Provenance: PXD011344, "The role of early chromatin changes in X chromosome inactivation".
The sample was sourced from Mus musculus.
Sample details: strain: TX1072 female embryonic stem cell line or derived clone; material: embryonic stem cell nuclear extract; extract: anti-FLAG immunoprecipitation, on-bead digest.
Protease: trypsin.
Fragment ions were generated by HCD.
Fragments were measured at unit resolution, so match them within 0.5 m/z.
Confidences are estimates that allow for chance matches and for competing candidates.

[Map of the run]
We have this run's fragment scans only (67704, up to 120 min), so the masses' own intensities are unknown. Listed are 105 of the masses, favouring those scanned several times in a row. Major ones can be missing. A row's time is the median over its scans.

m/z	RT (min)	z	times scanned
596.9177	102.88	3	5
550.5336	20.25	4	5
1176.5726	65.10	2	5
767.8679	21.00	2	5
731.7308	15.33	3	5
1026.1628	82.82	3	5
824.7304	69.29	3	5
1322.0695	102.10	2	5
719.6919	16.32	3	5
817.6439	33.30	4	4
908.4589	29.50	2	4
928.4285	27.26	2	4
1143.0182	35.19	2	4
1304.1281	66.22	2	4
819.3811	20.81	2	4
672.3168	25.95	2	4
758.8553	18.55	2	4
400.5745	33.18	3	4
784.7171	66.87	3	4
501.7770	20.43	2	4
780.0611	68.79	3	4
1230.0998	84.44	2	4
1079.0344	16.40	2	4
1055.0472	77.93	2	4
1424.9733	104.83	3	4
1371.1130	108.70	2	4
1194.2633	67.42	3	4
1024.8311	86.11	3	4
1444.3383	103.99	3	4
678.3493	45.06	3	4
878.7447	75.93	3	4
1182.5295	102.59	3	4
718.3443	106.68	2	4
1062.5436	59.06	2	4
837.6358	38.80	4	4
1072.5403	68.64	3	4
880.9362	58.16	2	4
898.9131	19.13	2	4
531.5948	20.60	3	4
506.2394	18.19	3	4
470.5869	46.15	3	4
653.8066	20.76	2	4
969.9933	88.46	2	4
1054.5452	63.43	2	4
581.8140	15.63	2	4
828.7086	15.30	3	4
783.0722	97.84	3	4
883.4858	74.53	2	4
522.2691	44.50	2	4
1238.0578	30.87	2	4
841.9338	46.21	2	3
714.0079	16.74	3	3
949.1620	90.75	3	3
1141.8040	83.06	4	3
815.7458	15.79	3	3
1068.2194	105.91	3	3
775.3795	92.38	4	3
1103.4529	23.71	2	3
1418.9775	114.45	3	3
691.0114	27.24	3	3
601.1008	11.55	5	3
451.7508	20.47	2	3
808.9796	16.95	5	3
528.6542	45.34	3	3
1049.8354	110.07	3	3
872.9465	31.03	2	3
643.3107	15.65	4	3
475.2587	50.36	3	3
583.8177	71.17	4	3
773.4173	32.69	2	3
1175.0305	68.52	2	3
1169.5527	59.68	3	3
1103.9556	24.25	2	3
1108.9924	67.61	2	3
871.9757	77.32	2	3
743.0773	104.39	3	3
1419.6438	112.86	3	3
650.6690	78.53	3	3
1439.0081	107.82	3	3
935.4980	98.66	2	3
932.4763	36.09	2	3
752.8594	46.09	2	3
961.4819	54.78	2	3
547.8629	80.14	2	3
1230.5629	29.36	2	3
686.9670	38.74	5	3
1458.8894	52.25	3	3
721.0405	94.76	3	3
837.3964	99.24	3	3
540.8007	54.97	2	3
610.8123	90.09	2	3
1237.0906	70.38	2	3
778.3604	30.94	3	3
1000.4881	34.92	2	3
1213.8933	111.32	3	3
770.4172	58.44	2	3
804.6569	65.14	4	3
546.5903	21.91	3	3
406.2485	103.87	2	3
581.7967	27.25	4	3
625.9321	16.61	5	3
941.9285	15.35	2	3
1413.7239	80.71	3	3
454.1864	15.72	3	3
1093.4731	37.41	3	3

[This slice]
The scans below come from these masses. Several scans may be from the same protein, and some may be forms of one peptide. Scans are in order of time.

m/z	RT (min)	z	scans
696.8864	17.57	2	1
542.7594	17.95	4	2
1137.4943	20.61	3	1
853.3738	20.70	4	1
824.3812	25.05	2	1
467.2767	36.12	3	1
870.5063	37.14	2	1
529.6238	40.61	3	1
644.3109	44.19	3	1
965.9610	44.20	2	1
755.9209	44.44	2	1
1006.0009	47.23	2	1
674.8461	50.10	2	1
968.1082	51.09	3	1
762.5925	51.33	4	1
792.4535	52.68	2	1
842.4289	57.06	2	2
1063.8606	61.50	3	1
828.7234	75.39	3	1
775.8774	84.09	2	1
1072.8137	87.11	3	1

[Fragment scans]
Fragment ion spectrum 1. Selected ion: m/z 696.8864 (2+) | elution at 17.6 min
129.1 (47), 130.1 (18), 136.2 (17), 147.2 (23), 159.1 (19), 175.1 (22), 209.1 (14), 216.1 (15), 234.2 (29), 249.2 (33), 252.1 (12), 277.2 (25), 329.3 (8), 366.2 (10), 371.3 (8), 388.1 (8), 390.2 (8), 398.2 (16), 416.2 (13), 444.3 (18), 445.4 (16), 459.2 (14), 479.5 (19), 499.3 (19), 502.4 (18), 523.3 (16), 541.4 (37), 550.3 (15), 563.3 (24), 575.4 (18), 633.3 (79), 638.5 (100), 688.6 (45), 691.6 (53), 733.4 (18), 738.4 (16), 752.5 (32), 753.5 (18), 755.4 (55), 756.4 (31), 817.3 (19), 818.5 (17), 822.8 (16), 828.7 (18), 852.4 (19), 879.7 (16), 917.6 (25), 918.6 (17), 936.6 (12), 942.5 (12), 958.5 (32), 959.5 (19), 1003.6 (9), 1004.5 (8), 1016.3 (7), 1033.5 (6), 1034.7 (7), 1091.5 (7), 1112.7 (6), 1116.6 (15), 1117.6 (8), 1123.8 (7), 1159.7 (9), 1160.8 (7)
Labelled peaks:
y1	147.2
y2	234.2
y4	444.3
y5	541.4
y6	638.5
y7	752.5
y9	1003.6
y9++	502.4
y10	1116.6
b2	277.2
b3	390.2
b6	755.4
b7	852.4
b10	1159.7
y1-H2O	129.1
y2-H2O	216.1
y3-H2O	329.3
y5-H2O	523.3
b6-NH3	738.4
a2	249.2
imm. Y	136.2
y7 13C	753.5
b6 13C	756.4
y10 13C	1117.6
b10 13C	1160.8
Putative IDs:
* LYINHNPPPLSK	0.99

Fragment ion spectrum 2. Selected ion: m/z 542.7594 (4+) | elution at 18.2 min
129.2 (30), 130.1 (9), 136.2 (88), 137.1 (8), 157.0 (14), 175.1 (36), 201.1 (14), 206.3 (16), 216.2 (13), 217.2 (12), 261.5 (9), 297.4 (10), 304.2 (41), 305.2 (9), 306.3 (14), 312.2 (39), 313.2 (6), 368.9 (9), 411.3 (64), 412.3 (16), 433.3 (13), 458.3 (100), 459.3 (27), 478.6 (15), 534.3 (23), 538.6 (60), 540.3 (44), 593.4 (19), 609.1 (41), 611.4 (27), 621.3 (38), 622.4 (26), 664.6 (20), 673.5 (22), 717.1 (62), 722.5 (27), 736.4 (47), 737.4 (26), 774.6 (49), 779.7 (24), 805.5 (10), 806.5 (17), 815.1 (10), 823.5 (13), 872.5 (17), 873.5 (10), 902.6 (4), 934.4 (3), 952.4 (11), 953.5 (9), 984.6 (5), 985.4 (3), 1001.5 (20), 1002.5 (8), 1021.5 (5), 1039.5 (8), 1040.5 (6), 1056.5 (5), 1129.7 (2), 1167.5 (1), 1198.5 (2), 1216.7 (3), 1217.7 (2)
Labelled peaks:
y1	175.1
y2	312.2
y3	411.3
y3++	206.3
y4	540.3
y5	611.4
y5++	306.3
y7	872.5
y8	1001.5
y9	1129.7
y10	1216.7
y10++	609.1
y11++	673.5
y12++	717.1
y12+++	478.6
y13++	774.6
b2	304.2
b3++	201.1
b4	458.3
b5	621.3
b6	736.4
b6++	368.9
b7	823.5
b8	952.4
b9	1039.5
b10	1167.5
b12++	722.5
b13++	779.7
b14++	815.1
y8-NH3	984.6
y11-H2O++	664.6
b7-H2O	805.5
b8-H2O	934.4
b9-H2O	1021.5
a1	129.2
y5-H2O or a5	593.4
precursor-H2O++++	538.6
imm. Y	136.2
b4 13C	459.3
b6 13C	737.4
y7 13C	873.5
y8-NH3 13C	985.4
y8 13C	1002.5
b9 13C	1040.5
y10 13C	1217.7
Putative IDs:
* RFPGYDSESKEFNAEVHR	0.99

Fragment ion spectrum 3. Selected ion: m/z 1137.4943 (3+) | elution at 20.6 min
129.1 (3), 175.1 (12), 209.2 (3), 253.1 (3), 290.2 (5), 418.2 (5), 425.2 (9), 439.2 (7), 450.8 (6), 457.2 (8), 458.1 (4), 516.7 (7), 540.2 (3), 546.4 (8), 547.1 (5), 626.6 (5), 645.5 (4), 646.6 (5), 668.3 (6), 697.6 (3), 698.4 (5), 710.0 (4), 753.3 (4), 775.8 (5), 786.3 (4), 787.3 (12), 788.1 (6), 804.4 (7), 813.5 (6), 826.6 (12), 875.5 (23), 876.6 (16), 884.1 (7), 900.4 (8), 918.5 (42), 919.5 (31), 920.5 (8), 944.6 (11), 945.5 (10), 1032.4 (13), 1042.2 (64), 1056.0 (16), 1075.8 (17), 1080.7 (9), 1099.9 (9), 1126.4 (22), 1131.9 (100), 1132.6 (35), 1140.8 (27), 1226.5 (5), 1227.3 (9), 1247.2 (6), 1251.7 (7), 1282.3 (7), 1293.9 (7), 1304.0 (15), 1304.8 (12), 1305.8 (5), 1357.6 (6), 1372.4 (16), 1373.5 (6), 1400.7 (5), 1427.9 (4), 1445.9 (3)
Labelled peaks:
y1	175.1
y2	290.2
y3	418.2
y4	546.4
y6	804.4
y7	918.5
y8	1032.4
y11++	697.6
y13++	826.6
y14++	884.1
y19++	1140.8
y21++	1226.5
y23++	1372.4
y26+++	1042.2
y27+++	1075.8
b3	425.2
b4	540.2
b5	668.3
b12	1400.7
b21++	1247.2
b22++	1304.0
y6-NH3	787.3
y7-H2O	900.4
b6-H2O	813.5
precursor-H2O+++	1131.9
y7 13C	919.5
Putative IDs:
* WTHDKYQGDGIVEDDEETMENNEEKKDR	0.99

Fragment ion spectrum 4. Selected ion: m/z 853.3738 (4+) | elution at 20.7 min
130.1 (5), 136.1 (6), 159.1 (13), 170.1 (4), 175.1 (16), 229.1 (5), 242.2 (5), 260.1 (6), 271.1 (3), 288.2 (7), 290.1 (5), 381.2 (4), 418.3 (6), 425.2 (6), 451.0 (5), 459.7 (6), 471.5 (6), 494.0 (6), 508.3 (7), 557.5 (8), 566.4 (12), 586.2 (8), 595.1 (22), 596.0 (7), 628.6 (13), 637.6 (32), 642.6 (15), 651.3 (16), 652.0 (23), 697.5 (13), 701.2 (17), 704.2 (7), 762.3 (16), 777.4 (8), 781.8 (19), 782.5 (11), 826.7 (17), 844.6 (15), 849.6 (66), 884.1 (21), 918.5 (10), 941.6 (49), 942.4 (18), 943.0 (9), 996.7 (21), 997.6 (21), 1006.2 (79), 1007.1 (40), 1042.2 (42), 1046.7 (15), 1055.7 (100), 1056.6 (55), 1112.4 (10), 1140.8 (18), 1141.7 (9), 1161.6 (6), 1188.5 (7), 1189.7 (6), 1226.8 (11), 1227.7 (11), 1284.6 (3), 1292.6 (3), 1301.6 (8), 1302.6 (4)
Same neutral mass as scan 3, at another charge and at about the same time. Shared peaks include scan 3's y3, y7, y11++, y13++, y14++, y19++, y21++ and y26+++.
Labelled peaks:
y1	175.1
y2	290.1
y3	418.3
y7	918.5
y7++	459.7
y9	1161.6
y10	1292.6
y11++	697.5
y13++	826.7
y14++	884.1
y15++	941.6
y16++	1006.2
y17++	1055.7
y17+++	704.2
y18++	1112.4
y19++	1140.8
y21++	1226.8
y26+++	1042.2
b2	288.2
b3	425.2
b9++	566.4
b10	1188.5
b10++	595.1
b11	1301.6
y17-H2O++	1046.7
b11-NH3	1284.6
a2	260.1
b11++ or b5-NH3	651.3
b12++ or b18-H2O+++	701.2
imm. Y	136.1
imm. W	159.1
b10 13C	1189.7
b11 13C	1302.6
Putative IDs:
* WTHDKYQGDGIVEDDEETMENNEEKKDR	0.99

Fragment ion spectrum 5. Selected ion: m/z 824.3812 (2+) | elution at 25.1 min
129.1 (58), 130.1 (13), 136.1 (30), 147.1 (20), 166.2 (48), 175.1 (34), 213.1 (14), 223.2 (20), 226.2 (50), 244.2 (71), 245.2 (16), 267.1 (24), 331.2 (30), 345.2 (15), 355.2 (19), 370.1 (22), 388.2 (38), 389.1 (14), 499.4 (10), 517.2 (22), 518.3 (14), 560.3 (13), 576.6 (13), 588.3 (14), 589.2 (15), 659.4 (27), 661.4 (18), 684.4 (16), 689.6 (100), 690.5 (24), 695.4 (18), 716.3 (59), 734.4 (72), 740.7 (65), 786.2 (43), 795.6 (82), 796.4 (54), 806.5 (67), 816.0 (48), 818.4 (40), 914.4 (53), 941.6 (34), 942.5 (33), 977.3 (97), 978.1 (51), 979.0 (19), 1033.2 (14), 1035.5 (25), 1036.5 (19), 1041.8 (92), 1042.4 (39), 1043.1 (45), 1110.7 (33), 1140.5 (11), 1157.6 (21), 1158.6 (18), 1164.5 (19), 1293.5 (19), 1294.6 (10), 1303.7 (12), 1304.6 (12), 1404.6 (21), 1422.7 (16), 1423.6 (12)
Labelled peaks:
y1	147.1
y2	244.2
y3	345.2
y6	734.4
y8	1035.5
y9	1164.5
y10	1293.5
y11	1422.7
b2	226.2
b3	355.2
b7	914.4
b9	1140.5
b10	1303.7
b11	1404.6
y1-H2O	129.1
imm. Y	136.1
y8 13C	1036.5
y10 13C	1294.6
y11 13C	1423.6
Putative IDs:
* PKEEEWDPEYTPK	0.99

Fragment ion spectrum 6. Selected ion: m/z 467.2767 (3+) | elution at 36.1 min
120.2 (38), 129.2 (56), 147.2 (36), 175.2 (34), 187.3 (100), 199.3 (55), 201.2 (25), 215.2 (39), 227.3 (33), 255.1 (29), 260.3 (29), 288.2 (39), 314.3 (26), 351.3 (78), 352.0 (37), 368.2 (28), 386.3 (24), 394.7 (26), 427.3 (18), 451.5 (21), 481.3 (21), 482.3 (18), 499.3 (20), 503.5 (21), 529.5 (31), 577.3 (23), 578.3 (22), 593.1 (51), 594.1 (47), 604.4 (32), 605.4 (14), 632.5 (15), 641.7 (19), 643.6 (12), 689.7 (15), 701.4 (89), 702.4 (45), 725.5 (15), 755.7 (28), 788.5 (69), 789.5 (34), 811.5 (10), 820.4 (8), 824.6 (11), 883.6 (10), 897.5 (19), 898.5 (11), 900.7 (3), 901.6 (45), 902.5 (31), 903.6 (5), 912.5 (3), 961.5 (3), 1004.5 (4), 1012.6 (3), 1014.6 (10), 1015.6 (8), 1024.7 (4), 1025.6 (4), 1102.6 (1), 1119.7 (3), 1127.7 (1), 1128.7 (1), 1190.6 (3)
Labelled peaks:
y1	147.2
y4	503.5
y5	604.4
y6	701.4
y6++	351.3
y7	788.5
y7++	394.7
y8	901.6
y8++	451.5
y9	1014.6
y10	1127.7
y12++	643.6
b4	386.3
b5	499.3
b9	897.5
b10	1012.6
y1-H2O	129.2
y8-H2O	883.6
b3-H2O	255.1
b4-H2O	368.2
b5-H2O	481.3
y5 13C	605.4
y6 13C	702.4
y7 13C	789.5
b9 13C	898.5
y8 13C	902.5
y9 13C	1015.6
Putative IDs:
* NGTLILSPTDIKK	0.99

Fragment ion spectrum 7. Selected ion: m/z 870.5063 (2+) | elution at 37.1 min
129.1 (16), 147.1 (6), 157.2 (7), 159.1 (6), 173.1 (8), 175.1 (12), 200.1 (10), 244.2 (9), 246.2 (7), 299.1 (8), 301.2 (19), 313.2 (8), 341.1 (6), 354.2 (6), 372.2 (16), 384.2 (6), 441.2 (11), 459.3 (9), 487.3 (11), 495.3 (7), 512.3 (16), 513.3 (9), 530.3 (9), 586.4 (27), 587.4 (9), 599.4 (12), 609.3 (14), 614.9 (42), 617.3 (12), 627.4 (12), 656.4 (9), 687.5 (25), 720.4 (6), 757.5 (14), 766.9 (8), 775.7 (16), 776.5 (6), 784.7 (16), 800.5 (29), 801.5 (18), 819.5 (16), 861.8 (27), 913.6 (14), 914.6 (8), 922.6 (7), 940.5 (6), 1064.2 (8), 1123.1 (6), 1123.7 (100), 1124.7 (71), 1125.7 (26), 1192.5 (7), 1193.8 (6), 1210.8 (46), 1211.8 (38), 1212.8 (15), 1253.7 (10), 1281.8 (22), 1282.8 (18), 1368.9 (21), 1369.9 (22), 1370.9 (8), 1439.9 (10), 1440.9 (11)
Labelled peaks:
y1	175.1
y5	586.4
y6	687.5
y7	800.5
y8	913.6
y10	1123.7
y11	1210.8
y12	1281.8
y13	1368.9
y14	1439.9
y14++	720.4
y15++	784.7
b2	173.1
b3	301.2
b4	372.2
b5	459.3
b6	530.3
b7	617.3
b10	940.5
y1-H2O	157.2
y3-H2O	384.2
b4-H2O	354.2
b5-H2O	441.2
b6-H2O	512.3
b7-H2O	599.4
b10-H2O	922.6
precursor-H2O++	861.8
y5 13C	587.4
y7 13C	801.5
y8 13C	914.6
y10 13C	1124.7
y11 13C	1211.8
y12 13C	1282.8
y13 13C	1369.9
y14 13C	1440.9
Putative IDs:
* TAQASASPLILTPSVKR	0.99

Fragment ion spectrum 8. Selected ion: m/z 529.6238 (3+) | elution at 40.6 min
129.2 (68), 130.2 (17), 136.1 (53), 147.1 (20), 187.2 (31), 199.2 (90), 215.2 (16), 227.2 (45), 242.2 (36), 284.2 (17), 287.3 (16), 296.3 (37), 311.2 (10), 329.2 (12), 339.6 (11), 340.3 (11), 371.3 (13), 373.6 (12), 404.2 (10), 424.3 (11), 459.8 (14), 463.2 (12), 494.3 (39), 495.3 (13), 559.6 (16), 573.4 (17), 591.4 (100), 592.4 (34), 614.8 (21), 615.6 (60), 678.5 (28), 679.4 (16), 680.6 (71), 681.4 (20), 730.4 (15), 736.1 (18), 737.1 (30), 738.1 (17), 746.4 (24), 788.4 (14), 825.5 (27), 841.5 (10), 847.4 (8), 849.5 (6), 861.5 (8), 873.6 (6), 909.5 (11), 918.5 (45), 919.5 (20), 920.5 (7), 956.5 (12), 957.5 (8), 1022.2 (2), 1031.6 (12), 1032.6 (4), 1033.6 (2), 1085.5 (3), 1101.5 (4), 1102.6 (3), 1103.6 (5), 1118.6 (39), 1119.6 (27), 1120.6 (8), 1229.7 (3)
Labelled peaks:
y1	147.1
y2	284.2
y3++	199.2
y4	494.3
y5	591.4
y5++	296.3
y6	678.5
y6++	339.6
y6+++	227.2
y7	841.5
y8	956.5
y9	1103.6
b2	242.2
b3	371.3
b6	746.4
b6++	373.6
b7	909.5
y1-H2O	129.2
y5-H2O	573.4
y9-H2O	1085.5
imm. Y	136.1
y4 13C	495.3
y5 13C	592.4
y6 13C	679.4
y8 13C	957.5
Putative IDs:
* LKELFDYSPPLHK	0.99

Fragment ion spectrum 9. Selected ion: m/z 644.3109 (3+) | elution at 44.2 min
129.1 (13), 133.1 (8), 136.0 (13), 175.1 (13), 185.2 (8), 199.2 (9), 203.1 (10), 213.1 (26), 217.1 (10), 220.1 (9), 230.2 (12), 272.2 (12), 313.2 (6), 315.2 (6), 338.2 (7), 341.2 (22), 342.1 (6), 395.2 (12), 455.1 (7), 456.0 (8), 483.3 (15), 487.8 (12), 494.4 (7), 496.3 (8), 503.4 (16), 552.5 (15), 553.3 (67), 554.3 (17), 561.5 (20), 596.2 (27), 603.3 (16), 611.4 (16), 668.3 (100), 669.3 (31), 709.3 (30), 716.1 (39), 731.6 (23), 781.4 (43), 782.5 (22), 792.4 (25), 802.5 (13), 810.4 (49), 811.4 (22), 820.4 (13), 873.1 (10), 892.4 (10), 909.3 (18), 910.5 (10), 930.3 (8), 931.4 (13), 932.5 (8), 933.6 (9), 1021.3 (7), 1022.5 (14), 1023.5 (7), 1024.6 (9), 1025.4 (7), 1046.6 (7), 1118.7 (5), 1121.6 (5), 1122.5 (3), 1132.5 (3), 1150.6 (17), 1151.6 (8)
Labelled peaks:
y1	175.1
y2	338.2
y3	395.2
y4	496.3
y5	553.3
y6	668.3
y7	781.4
y8	909.3
y9	1024.6
y10	1121.6
y10++	561.5
b2	217.1
b4	483.3
b5	596.2
b6	709.3
b7	810.4
b9	1022.5
b10	1150.6
y8-NH3	892.4
y13-H2O++	716.1
b2-H2O	199.2
b7-H2O	792.4
b10-H2O	1132.5
imm. Y	136.0
y5 13C	554.3
y6 13C	669.3
b7 13C	811.4
y8 13C	910.5
b9 13C	1023.5
y9 13C	1025.4
y10 13C	1122.5
b10 13C	1151.6
Putative IDs:
* SEEHLLTPDQLDGTGYR	0.99

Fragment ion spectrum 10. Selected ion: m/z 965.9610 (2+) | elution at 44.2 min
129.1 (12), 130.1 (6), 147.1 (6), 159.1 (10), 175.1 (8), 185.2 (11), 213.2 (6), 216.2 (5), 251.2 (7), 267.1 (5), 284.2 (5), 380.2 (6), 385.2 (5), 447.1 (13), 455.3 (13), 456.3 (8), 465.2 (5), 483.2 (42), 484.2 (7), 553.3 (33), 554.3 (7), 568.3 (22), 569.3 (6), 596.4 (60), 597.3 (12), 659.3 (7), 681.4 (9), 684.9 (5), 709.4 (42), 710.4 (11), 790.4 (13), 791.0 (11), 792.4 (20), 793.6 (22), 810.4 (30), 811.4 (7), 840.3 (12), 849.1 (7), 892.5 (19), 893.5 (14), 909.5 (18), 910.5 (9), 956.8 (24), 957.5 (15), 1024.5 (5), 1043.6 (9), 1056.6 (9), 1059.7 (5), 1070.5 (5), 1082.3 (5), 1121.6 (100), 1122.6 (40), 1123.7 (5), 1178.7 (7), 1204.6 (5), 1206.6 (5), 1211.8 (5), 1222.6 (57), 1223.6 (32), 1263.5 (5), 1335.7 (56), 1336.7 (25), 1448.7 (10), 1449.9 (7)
The same neutral mass as scan 9, at another charge and at about the same time. Shared peaks include scan 9's b5, b6, b7, y1, y5, y8, y9 and y10.
Labelled peaks:
y1	175.1
y5	553.3
y8	909.5
y9	1024.5
y10	1121.6
y11	1222.6
y12	1335.7
y13	1448.7
y14++	793.6
b4	483.2
b5	596.4
b6	709.4
b7	810.4
b11	1263.5
y8-NH3	892.5
y11-H2O	1204.6
y15-H2O++	849.1
b4-H2O	465.2
b7-H2O	792.4
a5	568.3
a6	681.4
a4 or y8++	455.3
precursor-H2O++	956.8
b4 13C	484.2
y5 13C	554.3
b5 13C	597.3
b6 13C	710.4
b7 13C	811.4
y8-NH3 13C	893.5
y8 13C	910.5
y10 13C	1122.6
y11 13C	1223.6
y12 13C	1336.7
y13 13C	1449.9
Putative IDs:
* SEEHLLTPDQLDGTGYR	0.99

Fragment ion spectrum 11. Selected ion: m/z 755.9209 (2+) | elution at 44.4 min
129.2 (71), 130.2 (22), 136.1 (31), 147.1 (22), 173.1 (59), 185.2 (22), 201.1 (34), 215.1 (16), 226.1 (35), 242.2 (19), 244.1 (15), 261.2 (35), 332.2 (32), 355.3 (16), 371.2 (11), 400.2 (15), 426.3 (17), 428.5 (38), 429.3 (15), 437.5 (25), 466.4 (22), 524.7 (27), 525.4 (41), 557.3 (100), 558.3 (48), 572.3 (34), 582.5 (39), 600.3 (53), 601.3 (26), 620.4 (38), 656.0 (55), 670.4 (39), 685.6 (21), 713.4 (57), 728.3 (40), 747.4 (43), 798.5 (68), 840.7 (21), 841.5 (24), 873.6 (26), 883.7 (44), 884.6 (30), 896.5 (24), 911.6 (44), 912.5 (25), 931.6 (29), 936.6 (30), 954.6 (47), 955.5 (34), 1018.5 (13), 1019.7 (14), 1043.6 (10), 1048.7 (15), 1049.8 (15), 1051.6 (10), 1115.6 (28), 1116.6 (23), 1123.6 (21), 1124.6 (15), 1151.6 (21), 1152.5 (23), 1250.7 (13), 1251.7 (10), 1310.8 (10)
Labelled peaks:
y1	147.1
y2	261.2
y3	332.2
y5	557.3
y6	670.4
y7	798.5
y8	911.6
y9	1048.7
y10++	582.5
y11	1310.8
y11++	656.0
b2	201.1
b5	600.3
b6	713.4
b7	841.5
b8	954.6
b9	1051.6
b11	1250.7
y1-H2O	129.2
y2-NH3	244.1
b8-H2O	936.6
a2	173.1
a5	572.3
y5 13C	558.3
b5 13C	601.3
y8 13C	912.5
b8 13C	955.5
b11 13C	1251.7
Putative IDs:
* SIFDHIKLPQANK	0.99

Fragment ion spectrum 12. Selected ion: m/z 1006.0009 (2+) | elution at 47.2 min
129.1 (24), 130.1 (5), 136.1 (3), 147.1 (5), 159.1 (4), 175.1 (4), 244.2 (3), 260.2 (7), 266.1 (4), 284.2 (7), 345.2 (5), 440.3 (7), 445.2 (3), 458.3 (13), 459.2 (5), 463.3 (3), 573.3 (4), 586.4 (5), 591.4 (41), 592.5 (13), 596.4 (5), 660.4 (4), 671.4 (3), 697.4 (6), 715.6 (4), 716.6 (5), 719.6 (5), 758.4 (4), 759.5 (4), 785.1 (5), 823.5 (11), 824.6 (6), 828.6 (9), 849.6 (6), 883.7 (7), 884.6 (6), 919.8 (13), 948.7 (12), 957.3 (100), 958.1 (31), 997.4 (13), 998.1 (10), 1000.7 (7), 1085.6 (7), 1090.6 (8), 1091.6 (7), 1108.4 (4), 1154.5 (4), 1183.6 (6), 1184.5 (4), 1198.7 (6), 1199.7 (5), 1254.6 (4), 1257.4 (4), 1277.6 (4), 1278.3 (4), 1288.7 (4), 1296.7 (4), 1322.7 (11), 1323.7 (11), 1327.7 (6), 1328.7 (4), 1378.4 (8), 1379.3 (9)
Relative to scan 8, this peptide measures about 424.14 Da heavier. The peaks in common include scan 8's y1, y2 and y5.
Labelled peaks:
y1	147.1
y2	284.2
y5	591.4
y6	758.4
y9	1183.6
y10	1296.7
b3	345.2
b4	458.3
b5	586.4
b6	715.6
b7	828.6
b9	1090.6
y1-H2O	129.1
y2-H2O	266.1
y5-H2O	573.3
y6-H3PO4	660.4
y7-H3PO4	823.5
y9-H3PO4	1085.6
y10-H3PO4	1198.7
y11-H3PO4	1327.7
y13-H3PO4++	785.1
b4-H2O	440.3
b6-H2O	697.4
b11-H3PO4	1322.7
precursor-H3PO4++	957.3
precursor-H2O++	997.4
imm. Y	136.1
b4 13C	459.2
y7-H3PO4 13C	824.6
b9 13C	1091.6
y9 13C	1184.5
y10-H3PO4 13C	1199.7
b11-H3PO4 13C	1323.7
y11-H3PO4 13C	1328.7
Putative IDs:
* SEKLKELFDYS(+79.97)PPLHK	0.98

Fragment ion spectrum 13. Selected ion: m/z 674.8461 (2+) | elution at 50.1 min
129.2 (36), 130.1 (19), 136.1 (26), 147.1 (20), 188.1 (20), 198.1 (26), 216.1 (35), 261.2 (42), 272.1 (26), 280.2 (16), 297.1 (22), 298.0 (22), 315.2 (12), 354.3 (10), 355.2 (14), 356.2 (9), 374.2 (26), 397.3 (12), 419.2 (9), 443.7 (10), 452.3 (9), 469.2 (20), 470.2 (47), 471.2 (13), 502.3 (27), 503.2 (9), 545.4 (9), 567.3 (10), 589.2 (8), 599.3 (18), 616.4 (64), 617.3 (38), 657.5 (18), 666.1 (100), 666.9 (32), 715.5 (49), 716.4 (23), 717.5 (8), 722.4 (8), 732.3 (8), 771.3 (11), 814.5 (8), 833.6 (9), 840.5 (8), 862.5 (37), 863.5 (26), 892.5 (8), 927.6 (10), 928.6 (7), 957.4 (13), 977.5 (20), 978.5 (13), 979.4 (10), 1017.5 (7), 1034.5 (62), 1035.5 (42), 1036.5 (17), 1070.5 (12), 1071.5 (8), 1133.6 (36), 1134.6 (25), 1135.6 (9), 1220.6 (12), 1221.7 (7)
Labelled peaks:
y1	147.1
y2	261.2
y3	374.2
y5	502.3
y6	616.4
y7	715.5
y8	862.5
y9	977.5
y10	1034.5
y11	1133.6
y11++	567.3
y12	1220.6
b2	216.1
b3	315.2
y1-H2O	129.2
y6-NH3	599.3
y10-NH3	1017.5
b2-H2O	198.1
b3-H2O	297.1
b4-H2O	354.3
b4-NH3	355.2
b5-H2O	469.2
b5-NH3	470.2
b10-H2O	957.4
b11-H2O	1070.5
a2	188.1
precursor-H2O++	666.1
b5-NH3 13C	471.2
y5 13C	503.2
y7 13C	716.4
y8 13C	863.5
y9 13C	978.5
y10 13C	1035.5
y11 13C	1134.6
y12 13C	1221.7
Putative IDs:
* QSVGDFVNGALNK	0.99

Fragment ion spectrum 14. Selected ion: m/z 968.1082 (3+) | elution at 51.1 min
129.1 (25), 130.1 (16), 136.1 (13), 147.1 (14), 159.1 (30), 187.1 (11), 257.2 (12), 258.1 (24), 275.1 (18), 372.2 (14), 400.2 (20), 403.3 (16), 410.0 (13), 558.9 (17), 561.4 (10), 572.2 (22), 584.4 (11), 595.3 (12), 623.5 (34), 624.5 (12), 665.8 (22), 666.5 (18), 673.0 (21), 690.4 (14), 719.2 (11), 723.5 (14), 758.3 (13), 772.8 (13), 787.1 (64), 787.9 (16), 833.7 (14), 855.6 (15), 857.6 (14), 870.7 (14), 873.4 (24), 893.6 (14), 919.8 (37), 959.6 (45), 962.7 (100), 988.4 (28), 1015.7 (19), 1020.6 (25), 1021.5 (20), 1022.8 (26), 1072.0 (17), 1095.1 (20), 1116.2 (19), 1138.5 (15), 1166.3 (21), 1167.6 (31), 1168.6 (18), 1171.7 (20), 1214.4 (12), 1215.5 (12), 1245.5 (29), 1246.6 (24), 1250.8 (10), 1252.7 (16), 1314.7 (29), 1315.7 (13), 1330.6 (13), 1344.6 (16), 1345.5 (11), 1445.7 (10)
Labelled peaks:
y1	147.1
y2	275.1
y3	403.3
y5	561.4
y6	690.4
y7++	410.0
y9	1020.6
y10	1167.6
y10++	584.4
y11	1330.6
y12	1445.7
y12++	723.5
y17++	1015.7
y19++	1166.3
b4	400.2
b6	572.2
b7	758.3
b8	873.4
b9	988.4
b10++	558.9
b11	1245.5
b11++	623.5
b12	1344.6
b12++	673.0
b14++	787.1
b20++	1171.7
b22++	1250.8
b23++	1314.7
b24+++	919.8
y1-H2O	129.1
a4	372.2
y2-H2O or a3	257.2
imm. Y	136.1
imm. W	159.1
y9 13C	1021.5
y10 13C	1168.6
b11 13C	1246.6
b12 13C	1345.5
Putative IDs:
* GRADGDWDDQEVLDYFSDKESAKQK	0.99

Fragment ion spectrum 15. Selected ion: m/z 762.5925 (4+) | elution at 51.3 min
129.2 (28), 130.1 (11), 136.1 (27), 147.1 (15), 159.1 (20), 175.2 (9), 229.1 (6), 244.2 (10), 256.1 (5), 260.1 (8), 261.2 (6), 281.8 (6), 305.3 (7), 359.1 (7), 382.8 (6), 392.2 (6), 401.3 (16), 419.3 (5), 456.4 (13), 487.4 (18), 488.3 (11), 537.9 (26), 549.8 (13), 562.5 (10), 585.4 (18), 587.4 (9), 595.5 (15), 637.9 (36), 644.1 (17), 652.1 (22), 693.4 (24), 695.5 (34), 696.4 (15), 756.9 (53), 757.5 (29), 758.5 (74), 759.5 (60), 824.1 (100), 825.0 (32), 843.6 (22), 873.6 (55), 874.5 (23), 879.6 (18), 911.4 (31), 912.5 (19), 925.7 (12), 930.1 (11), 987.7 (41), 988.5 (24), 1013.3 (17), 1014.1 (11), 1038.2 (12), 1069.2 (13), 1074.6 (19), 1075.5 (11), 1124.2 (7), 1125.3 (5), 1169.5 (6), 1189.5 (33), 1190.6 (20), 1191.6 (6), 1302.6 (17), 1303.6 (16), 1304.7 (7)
Labelled peaks:
y1	147.1
y3	305.3
y5	562.5
y5++	281.8
y7++	382.8
y8	911.4
y8++	456.4
y9	1074.6
y9++	537.9
y10	1189.5
y10++	595.5
y11	1302.6
y11++	652.1
y17++	1038.2
y19++	1124.2
y24+++	925.7
b8++	401.3
b10++	487.4
b12++	637.9
b13++	695.5
b15++	824.1
b15+++	549.8
b16++	873.6
b17++	930.1
b18++	987.7
b19++	1069.2
y1-H2O	129.2
y13-H2O++	756.9
b3-H2O	256.1
a6	587.4
precursor-H2O++++	758.5
imm. Y	136.1
imm. W	159.1
y8 13C	912.5
y9 13C	1075.5
y10 13C	1190.6
y11 13C	1303.6
Putative IDs:
* GSEKGRADGDWDDQEVLDYFSDKESAK	0.99

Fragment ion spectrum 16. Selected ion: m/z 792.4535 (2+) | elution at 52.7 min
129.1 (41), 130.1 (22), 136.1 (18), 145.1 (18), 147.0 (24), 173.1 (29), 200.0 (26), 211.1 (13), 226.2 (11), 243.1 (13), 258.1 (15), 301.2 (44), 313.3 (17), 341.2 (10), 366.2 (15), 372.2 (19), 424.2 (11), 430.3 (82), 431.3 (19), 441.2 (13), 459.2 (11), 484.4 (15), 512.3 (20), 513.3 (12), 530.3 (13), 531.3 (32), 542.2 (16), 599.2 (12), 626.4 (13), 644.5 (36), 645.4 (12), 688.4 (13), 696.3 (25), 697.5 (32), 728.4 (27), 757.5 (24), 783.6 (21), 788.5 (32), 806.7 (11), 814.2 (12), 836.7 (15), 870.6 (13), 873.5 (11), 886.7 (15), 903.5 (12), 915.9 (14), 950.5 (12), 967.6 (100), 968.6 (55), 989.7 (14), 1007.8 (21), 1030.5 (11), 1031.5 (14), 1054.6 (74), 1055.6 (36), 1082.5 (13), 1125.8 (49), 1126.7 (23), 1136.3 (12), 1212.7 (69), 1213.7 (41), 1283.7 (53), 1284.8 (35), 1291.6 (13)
Relative to scan 7, the neutral mass is about 156.11 Da lighter. Recurring here: that scan's b2, b3, b4, b5 and b6. Shifted by that mass: scan 7's y5 to 430.3 (y4 here), y6 to 531.3 (y5 here), y7 to 644.5 (y6 here), y8 to 757.5 (y7 here), y10 to 967.6 (y9 here).
Labelled peaks:
y1	147.0
y4	430.3
y5	531.3
y6	644.5
y7	757.5
y8	870.6
y9	967.6
y9++	484.4
y10	1054.6
y11	1125.8
y12	1212.7
y13	1283.7
b2	173.1
b3	301.2
b4	372.2
b5	459.2
b6	530.3
y1-H2O	129.1
y6-H2O	626.4
b5-H2O	441.2
b6-H2O	512.3
b7-H2O	599.2
b8-H2O	696.3
a2	145.1
precursor-H2O++	783.6
y4 13C	431.3
y6 13C	645.4
y9 13C	968.6
y10 13C	1055.6
y11 13C	1126.7
y12 13C	1213.7
y13 13C	1284.8
Putative IDs:
* TAQASASPLILTPSVK	0.99

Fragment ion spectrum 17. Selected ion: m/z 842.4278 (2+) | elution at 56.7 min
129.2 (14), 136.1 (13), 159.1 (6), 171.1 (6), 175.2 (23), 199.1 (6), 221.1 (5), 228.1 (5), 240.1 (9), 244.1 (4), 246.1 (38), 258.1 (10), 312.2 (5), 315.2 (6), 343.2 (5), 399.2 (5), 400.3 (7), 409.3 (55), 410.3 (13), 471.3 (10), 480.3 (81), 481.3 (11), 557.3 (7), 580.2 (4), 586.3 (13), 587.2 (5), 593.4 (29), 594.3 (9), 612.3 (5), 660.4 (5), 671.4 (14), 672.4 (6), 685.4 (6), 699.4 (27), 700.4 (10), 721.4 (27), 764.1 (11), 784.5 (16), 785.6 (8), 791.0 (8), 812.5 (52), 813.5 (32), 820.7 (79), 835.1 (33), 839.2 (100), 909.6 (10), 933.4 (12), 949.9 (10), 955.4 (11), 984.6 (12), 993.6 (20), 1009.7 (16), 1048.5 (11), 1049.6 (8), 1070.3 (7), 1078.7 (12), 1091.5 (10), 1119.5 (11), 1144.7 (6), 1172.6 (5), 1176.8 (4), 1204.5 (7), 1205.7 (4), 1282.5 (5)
Labelled peaks:
y1	175.2
y2	246.1
y3	409.3
y4	480.3
y5	593.4
y6	721.4
y11++	685.4
b3	315.2
b4	471.3
b5	586.3
b6	699.4
b7	812.5
b9	1091.5
b10	1204.5
y2-H2O	228.1
a6	671.4
imm. Y	136.1
y3 13C	410.3
y4 13C	481.3
b5 13C	587.2
y5 13C	594.3
b6 13C	700.4
b7 13C	813.5
b10 13C	1205.7
Putative IDs:
* VTNRDIIC(+47.98)QIAYAR	0.90

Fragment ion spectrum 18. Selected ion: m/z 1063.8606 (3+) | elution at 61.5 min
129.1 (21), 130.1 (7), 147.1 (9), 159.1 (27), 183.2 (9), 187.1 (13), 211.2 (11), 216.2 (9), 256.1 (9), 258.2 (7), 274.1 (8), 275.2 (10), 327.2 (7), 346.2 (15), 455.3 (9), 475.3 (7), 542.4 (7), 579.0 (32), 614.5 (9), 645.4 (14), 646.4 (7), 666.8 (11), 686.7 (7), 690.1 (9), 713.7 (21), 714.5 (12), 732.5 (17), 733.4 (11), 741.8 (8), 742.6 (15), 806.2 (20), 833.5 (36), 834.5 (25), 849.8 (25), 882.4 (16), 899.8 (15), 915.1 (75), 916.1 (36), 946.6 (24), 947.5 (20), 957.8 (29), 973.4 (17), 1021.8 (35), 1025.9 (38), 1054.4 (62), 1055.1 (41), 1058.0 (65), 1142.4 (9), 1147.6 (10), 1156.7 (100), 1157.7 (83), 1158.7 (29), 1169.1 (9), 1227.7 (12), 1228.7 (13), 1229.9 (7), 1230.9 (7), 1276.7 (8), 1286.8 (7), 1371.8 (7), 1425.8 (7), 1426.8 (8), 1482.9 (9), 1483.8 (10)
Labelled peaks:
y1	147.1
y2	275.2
y3	346.2
y4	475.3
y6	645.4
y7	732.5
y8	833.5
y9	946.6
y11	1156.7
y11++	579.0
y12	1227.7
y12++	614.5
y14	1425.8
y14++	713.7
y15	1482.9
y16++	806.2
y17++	849.8
b2	187.1
b3	274.1
y1-H2O	129.1
y2-NH3	258.2
b3-H2O	256.1
a2	159.1
precursor-H2O+++	1058.0
y6 13C	646.4
y8 13C	834.5
y11 13C	1157.7
y14 13C	1426.8
y15 13C	1483.8
Putative IDs:
* SVSCDSALPSCVQNTSKGPTAPLITSGLEAQK	0.99

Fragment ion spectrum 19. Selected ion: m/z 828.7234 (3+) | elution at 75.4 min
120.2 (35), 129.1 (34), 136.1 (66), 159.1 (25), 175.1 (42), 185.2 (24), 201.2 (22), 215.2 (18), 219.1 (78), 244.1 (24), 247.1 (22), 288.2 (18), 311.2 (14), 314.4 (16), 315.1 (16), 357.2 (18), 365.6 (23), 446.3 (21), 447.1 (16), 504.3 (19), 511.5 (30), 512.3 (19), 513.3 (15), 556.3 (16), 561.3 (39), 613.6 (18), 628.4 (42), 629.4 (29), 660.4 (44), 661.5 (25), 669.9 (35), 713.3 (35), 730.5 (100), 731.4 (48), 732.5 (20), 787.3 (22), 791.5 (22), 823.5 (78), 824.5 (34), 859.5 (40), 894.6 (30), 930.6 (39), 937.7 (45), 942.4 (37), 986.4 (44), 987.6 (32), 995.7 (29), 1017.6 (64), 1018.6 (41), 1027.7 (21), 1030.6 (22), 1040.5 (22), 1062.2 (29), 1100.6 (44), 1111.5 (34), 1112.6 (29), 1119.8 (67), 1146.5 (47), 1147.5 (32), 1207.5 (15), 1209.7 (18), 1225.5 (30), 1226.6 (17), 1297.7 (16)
Labelled peaks:
y1	175.1
y2	288.2
y4	504.3
y6	730.5
y7	859.5
y8	930.6
y9	1017.6
y10	1146.5
y14++	787.3
b7	713.3
b10	1040.5
b11	1111.5
b11++	556.3
b12	1225.5
b12++	613.6
b13++	669.9
y6 13C	731.4
y9 13C	1018.6
b11 13C	1112.6
y10 13C	1147.5
b12 13C	1226.6
Putative IDs:
* LGPQDSDPTEANLESAEPELCIR	0.99

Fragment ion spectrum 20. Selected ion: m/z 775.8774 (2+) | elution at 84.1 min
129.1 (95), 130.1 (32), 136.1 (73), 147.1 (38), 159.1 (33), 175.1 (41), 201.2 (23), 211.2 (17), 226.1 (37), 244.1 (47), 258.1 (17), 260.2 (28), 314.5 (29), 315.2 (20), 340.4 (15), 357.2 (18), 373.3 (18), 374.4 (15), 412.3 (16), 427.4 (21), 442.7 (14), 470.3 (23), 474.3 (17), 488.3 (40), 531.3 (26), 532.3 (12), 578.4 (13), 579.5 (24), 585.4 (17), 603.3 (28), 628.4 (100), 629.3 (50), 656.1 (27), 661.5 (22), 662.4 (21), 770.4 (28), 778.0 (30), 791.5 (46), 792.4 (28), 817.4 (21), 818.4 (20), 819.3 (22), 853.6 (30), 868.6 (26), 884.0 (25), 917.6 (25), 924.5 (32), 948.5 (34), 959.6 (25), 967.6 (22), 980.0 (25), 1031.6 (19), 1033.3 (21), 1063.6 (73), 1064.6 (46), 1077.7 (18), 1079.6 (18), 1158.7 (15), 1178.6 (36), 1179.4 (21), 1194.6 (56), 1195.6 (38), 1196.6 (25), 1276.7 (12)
Labelled peaks:
y1	147.1
y2	260.2
y3	373.3
y7	817.4
y8	948.5
y9	1063.6
y10	1194.6
b3	357.2
b5	603.3
b10	1178.6
y1-H2O	129.1
b2-H2O	211.2
b4-H2O	470.3
a2	201.2
b4 or y4	488.3
y9 13C	1064.6
b10 13C	1179.4
y10 13C	1195.6
Putative IDs:
* (+42.01)-ADKMDMSLEDIIK	0.50
* (+42.01)-ADKMDMSLEDILK	0.50
Leucine and isoleucine cannot be told apart here.

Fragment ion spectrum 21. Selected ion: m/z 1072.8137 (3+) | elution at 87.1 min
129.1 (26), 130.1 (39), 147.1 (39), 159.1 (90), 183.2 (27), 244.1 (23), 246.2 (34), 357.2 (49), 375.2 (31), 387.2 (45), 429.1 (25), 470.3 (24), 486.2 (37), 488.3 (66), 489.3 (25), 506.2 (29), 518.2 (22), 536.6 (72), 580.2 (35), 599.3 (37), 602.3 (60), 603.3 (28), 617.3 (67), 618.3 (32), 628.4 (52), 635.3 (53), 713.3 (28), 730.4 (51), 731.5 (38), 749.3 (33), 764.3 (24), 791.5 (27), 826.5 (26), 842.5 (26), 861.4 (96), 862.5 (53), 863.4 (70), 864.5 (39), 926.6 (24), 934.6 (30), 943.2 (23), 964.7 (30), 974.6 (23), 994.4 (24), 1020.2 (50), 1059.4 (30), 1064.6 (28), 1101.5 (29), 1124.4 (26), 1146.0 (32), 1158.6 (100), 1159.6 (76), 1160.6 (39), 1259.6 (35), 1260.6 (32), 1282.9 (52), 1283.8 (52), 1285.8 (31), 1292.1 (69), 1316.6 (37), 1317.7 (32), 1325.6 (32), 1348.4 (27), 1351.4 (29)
Labelled peaks:
y1	147.1
y2	246.2
y3	375.2
y4	488.3
y5	602.3
y6	730.4
y7	861.4
y8	974.6
y10	1158.6
y11	1259.6
y12	1316.6
b4	506.2
b5	635.3
b9	1020.2
y1-H2O	129.1
y4-H2O	470.3
y6-NH3	713.3
b3-H2O	387.2
b20-H2O++	1064.6
imm. W	159.1
y4 13C	489.3
y5 13C	603.3
y7 13C	862.5
y10 13C	1159.6
y11 13C	1260.6
y12 13C	1317.7
Putative IDs:
* MSWTEPSNSSFQDMSANGTSPIMQNLEVK	0.99

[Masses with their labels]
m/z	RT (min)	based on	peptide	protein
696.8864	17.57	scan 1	LYINHNPPPLSK	Thoc2
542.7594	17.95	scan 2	RFPGYDSESKEFNAEVHR	Rpl5
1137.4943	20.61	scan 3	WTHDKYQGDGIVEDDEETMENNEEKKDR	Bclaf1
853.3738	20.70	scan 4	WTHDKYQGDGIVEDDEETMENNEEKKDR	Bclaf1
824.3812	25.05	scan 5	PKEEEWDPEYTPK	Bclaf1
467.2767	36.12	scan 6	NGTLILSPTDIKK	Fsaf1
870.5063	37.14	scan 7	TAQASASPLILTPSVKR	Arhgap11a
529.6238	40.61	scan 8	LKELFDYSPPLHK	Bclaf1
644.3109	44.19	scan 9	SEEHLLTPDQLDGTGYR	Arhgap11a
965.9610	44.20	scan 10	SEEHLLTPDQLDGTGYR	Arhgap11a
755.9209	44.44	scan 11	SIFDHIKLPQANK	Bclaf1
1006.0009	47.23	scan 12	SEKLKELFDYS(+79.97)PPLHK	Bclaf1
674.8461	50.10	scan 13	QSVGDFVNGALNK	Arhgap11a
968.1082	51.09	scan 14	GRADGDWDDQEVLDYFSDKESAKQK	Bclaf1
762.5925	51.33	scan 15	GSEKGRADGDWDDQEVLDYFSDKESAK	Bclaf1
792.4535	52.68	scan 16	TAQASASPLILTPSVK	Arhgap11a
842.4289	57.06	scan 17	VTNRDIIC(+47.98)QIAYAR	Rpl5
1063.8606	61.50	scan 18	SVSCDSALPSCVQNTSKGPTAPLITSGLEAQK	Arhgap11a
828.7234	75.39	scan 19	LGPQDSDPTEANLESAEPELCIR	Inf2
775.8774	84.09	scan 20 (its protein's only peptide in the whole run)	(+42.01)-ADKMDMSLEDIIK (I or L uncertain)	Alyreffm5 (rests on one peptide)
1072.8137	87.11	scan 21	MSWTEPSNSSFQDMSANGTSPIMQNLEVK	Arhgap11a

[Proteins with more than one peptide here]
- Scans 2 and 17: 2 peptides of Large ribosomal subunit protein uL18 (Rpl5, P47962). These scans cover residues 55-68 and 179-196 of its 297 residues.
- Scans 3, 4, 5, 8, 11, 12, 14 and 15: 7 peptides of Bcl-2-associated transcription factor 1 (Bclaf1, Q8K019). These scans cover residues 363-391, 500-515, 585-597, 829-841 and 886-913 of its 919 residues.
- Scans 7, 9, 10, 13, 16, 18 and 21: 6 peptides of Rho GTPase-activating protein 11A (Arhgap11a, Q80Y19). These scans cover residues 283-295, 311-327, 499-544 and 845-876 of its 987 residues.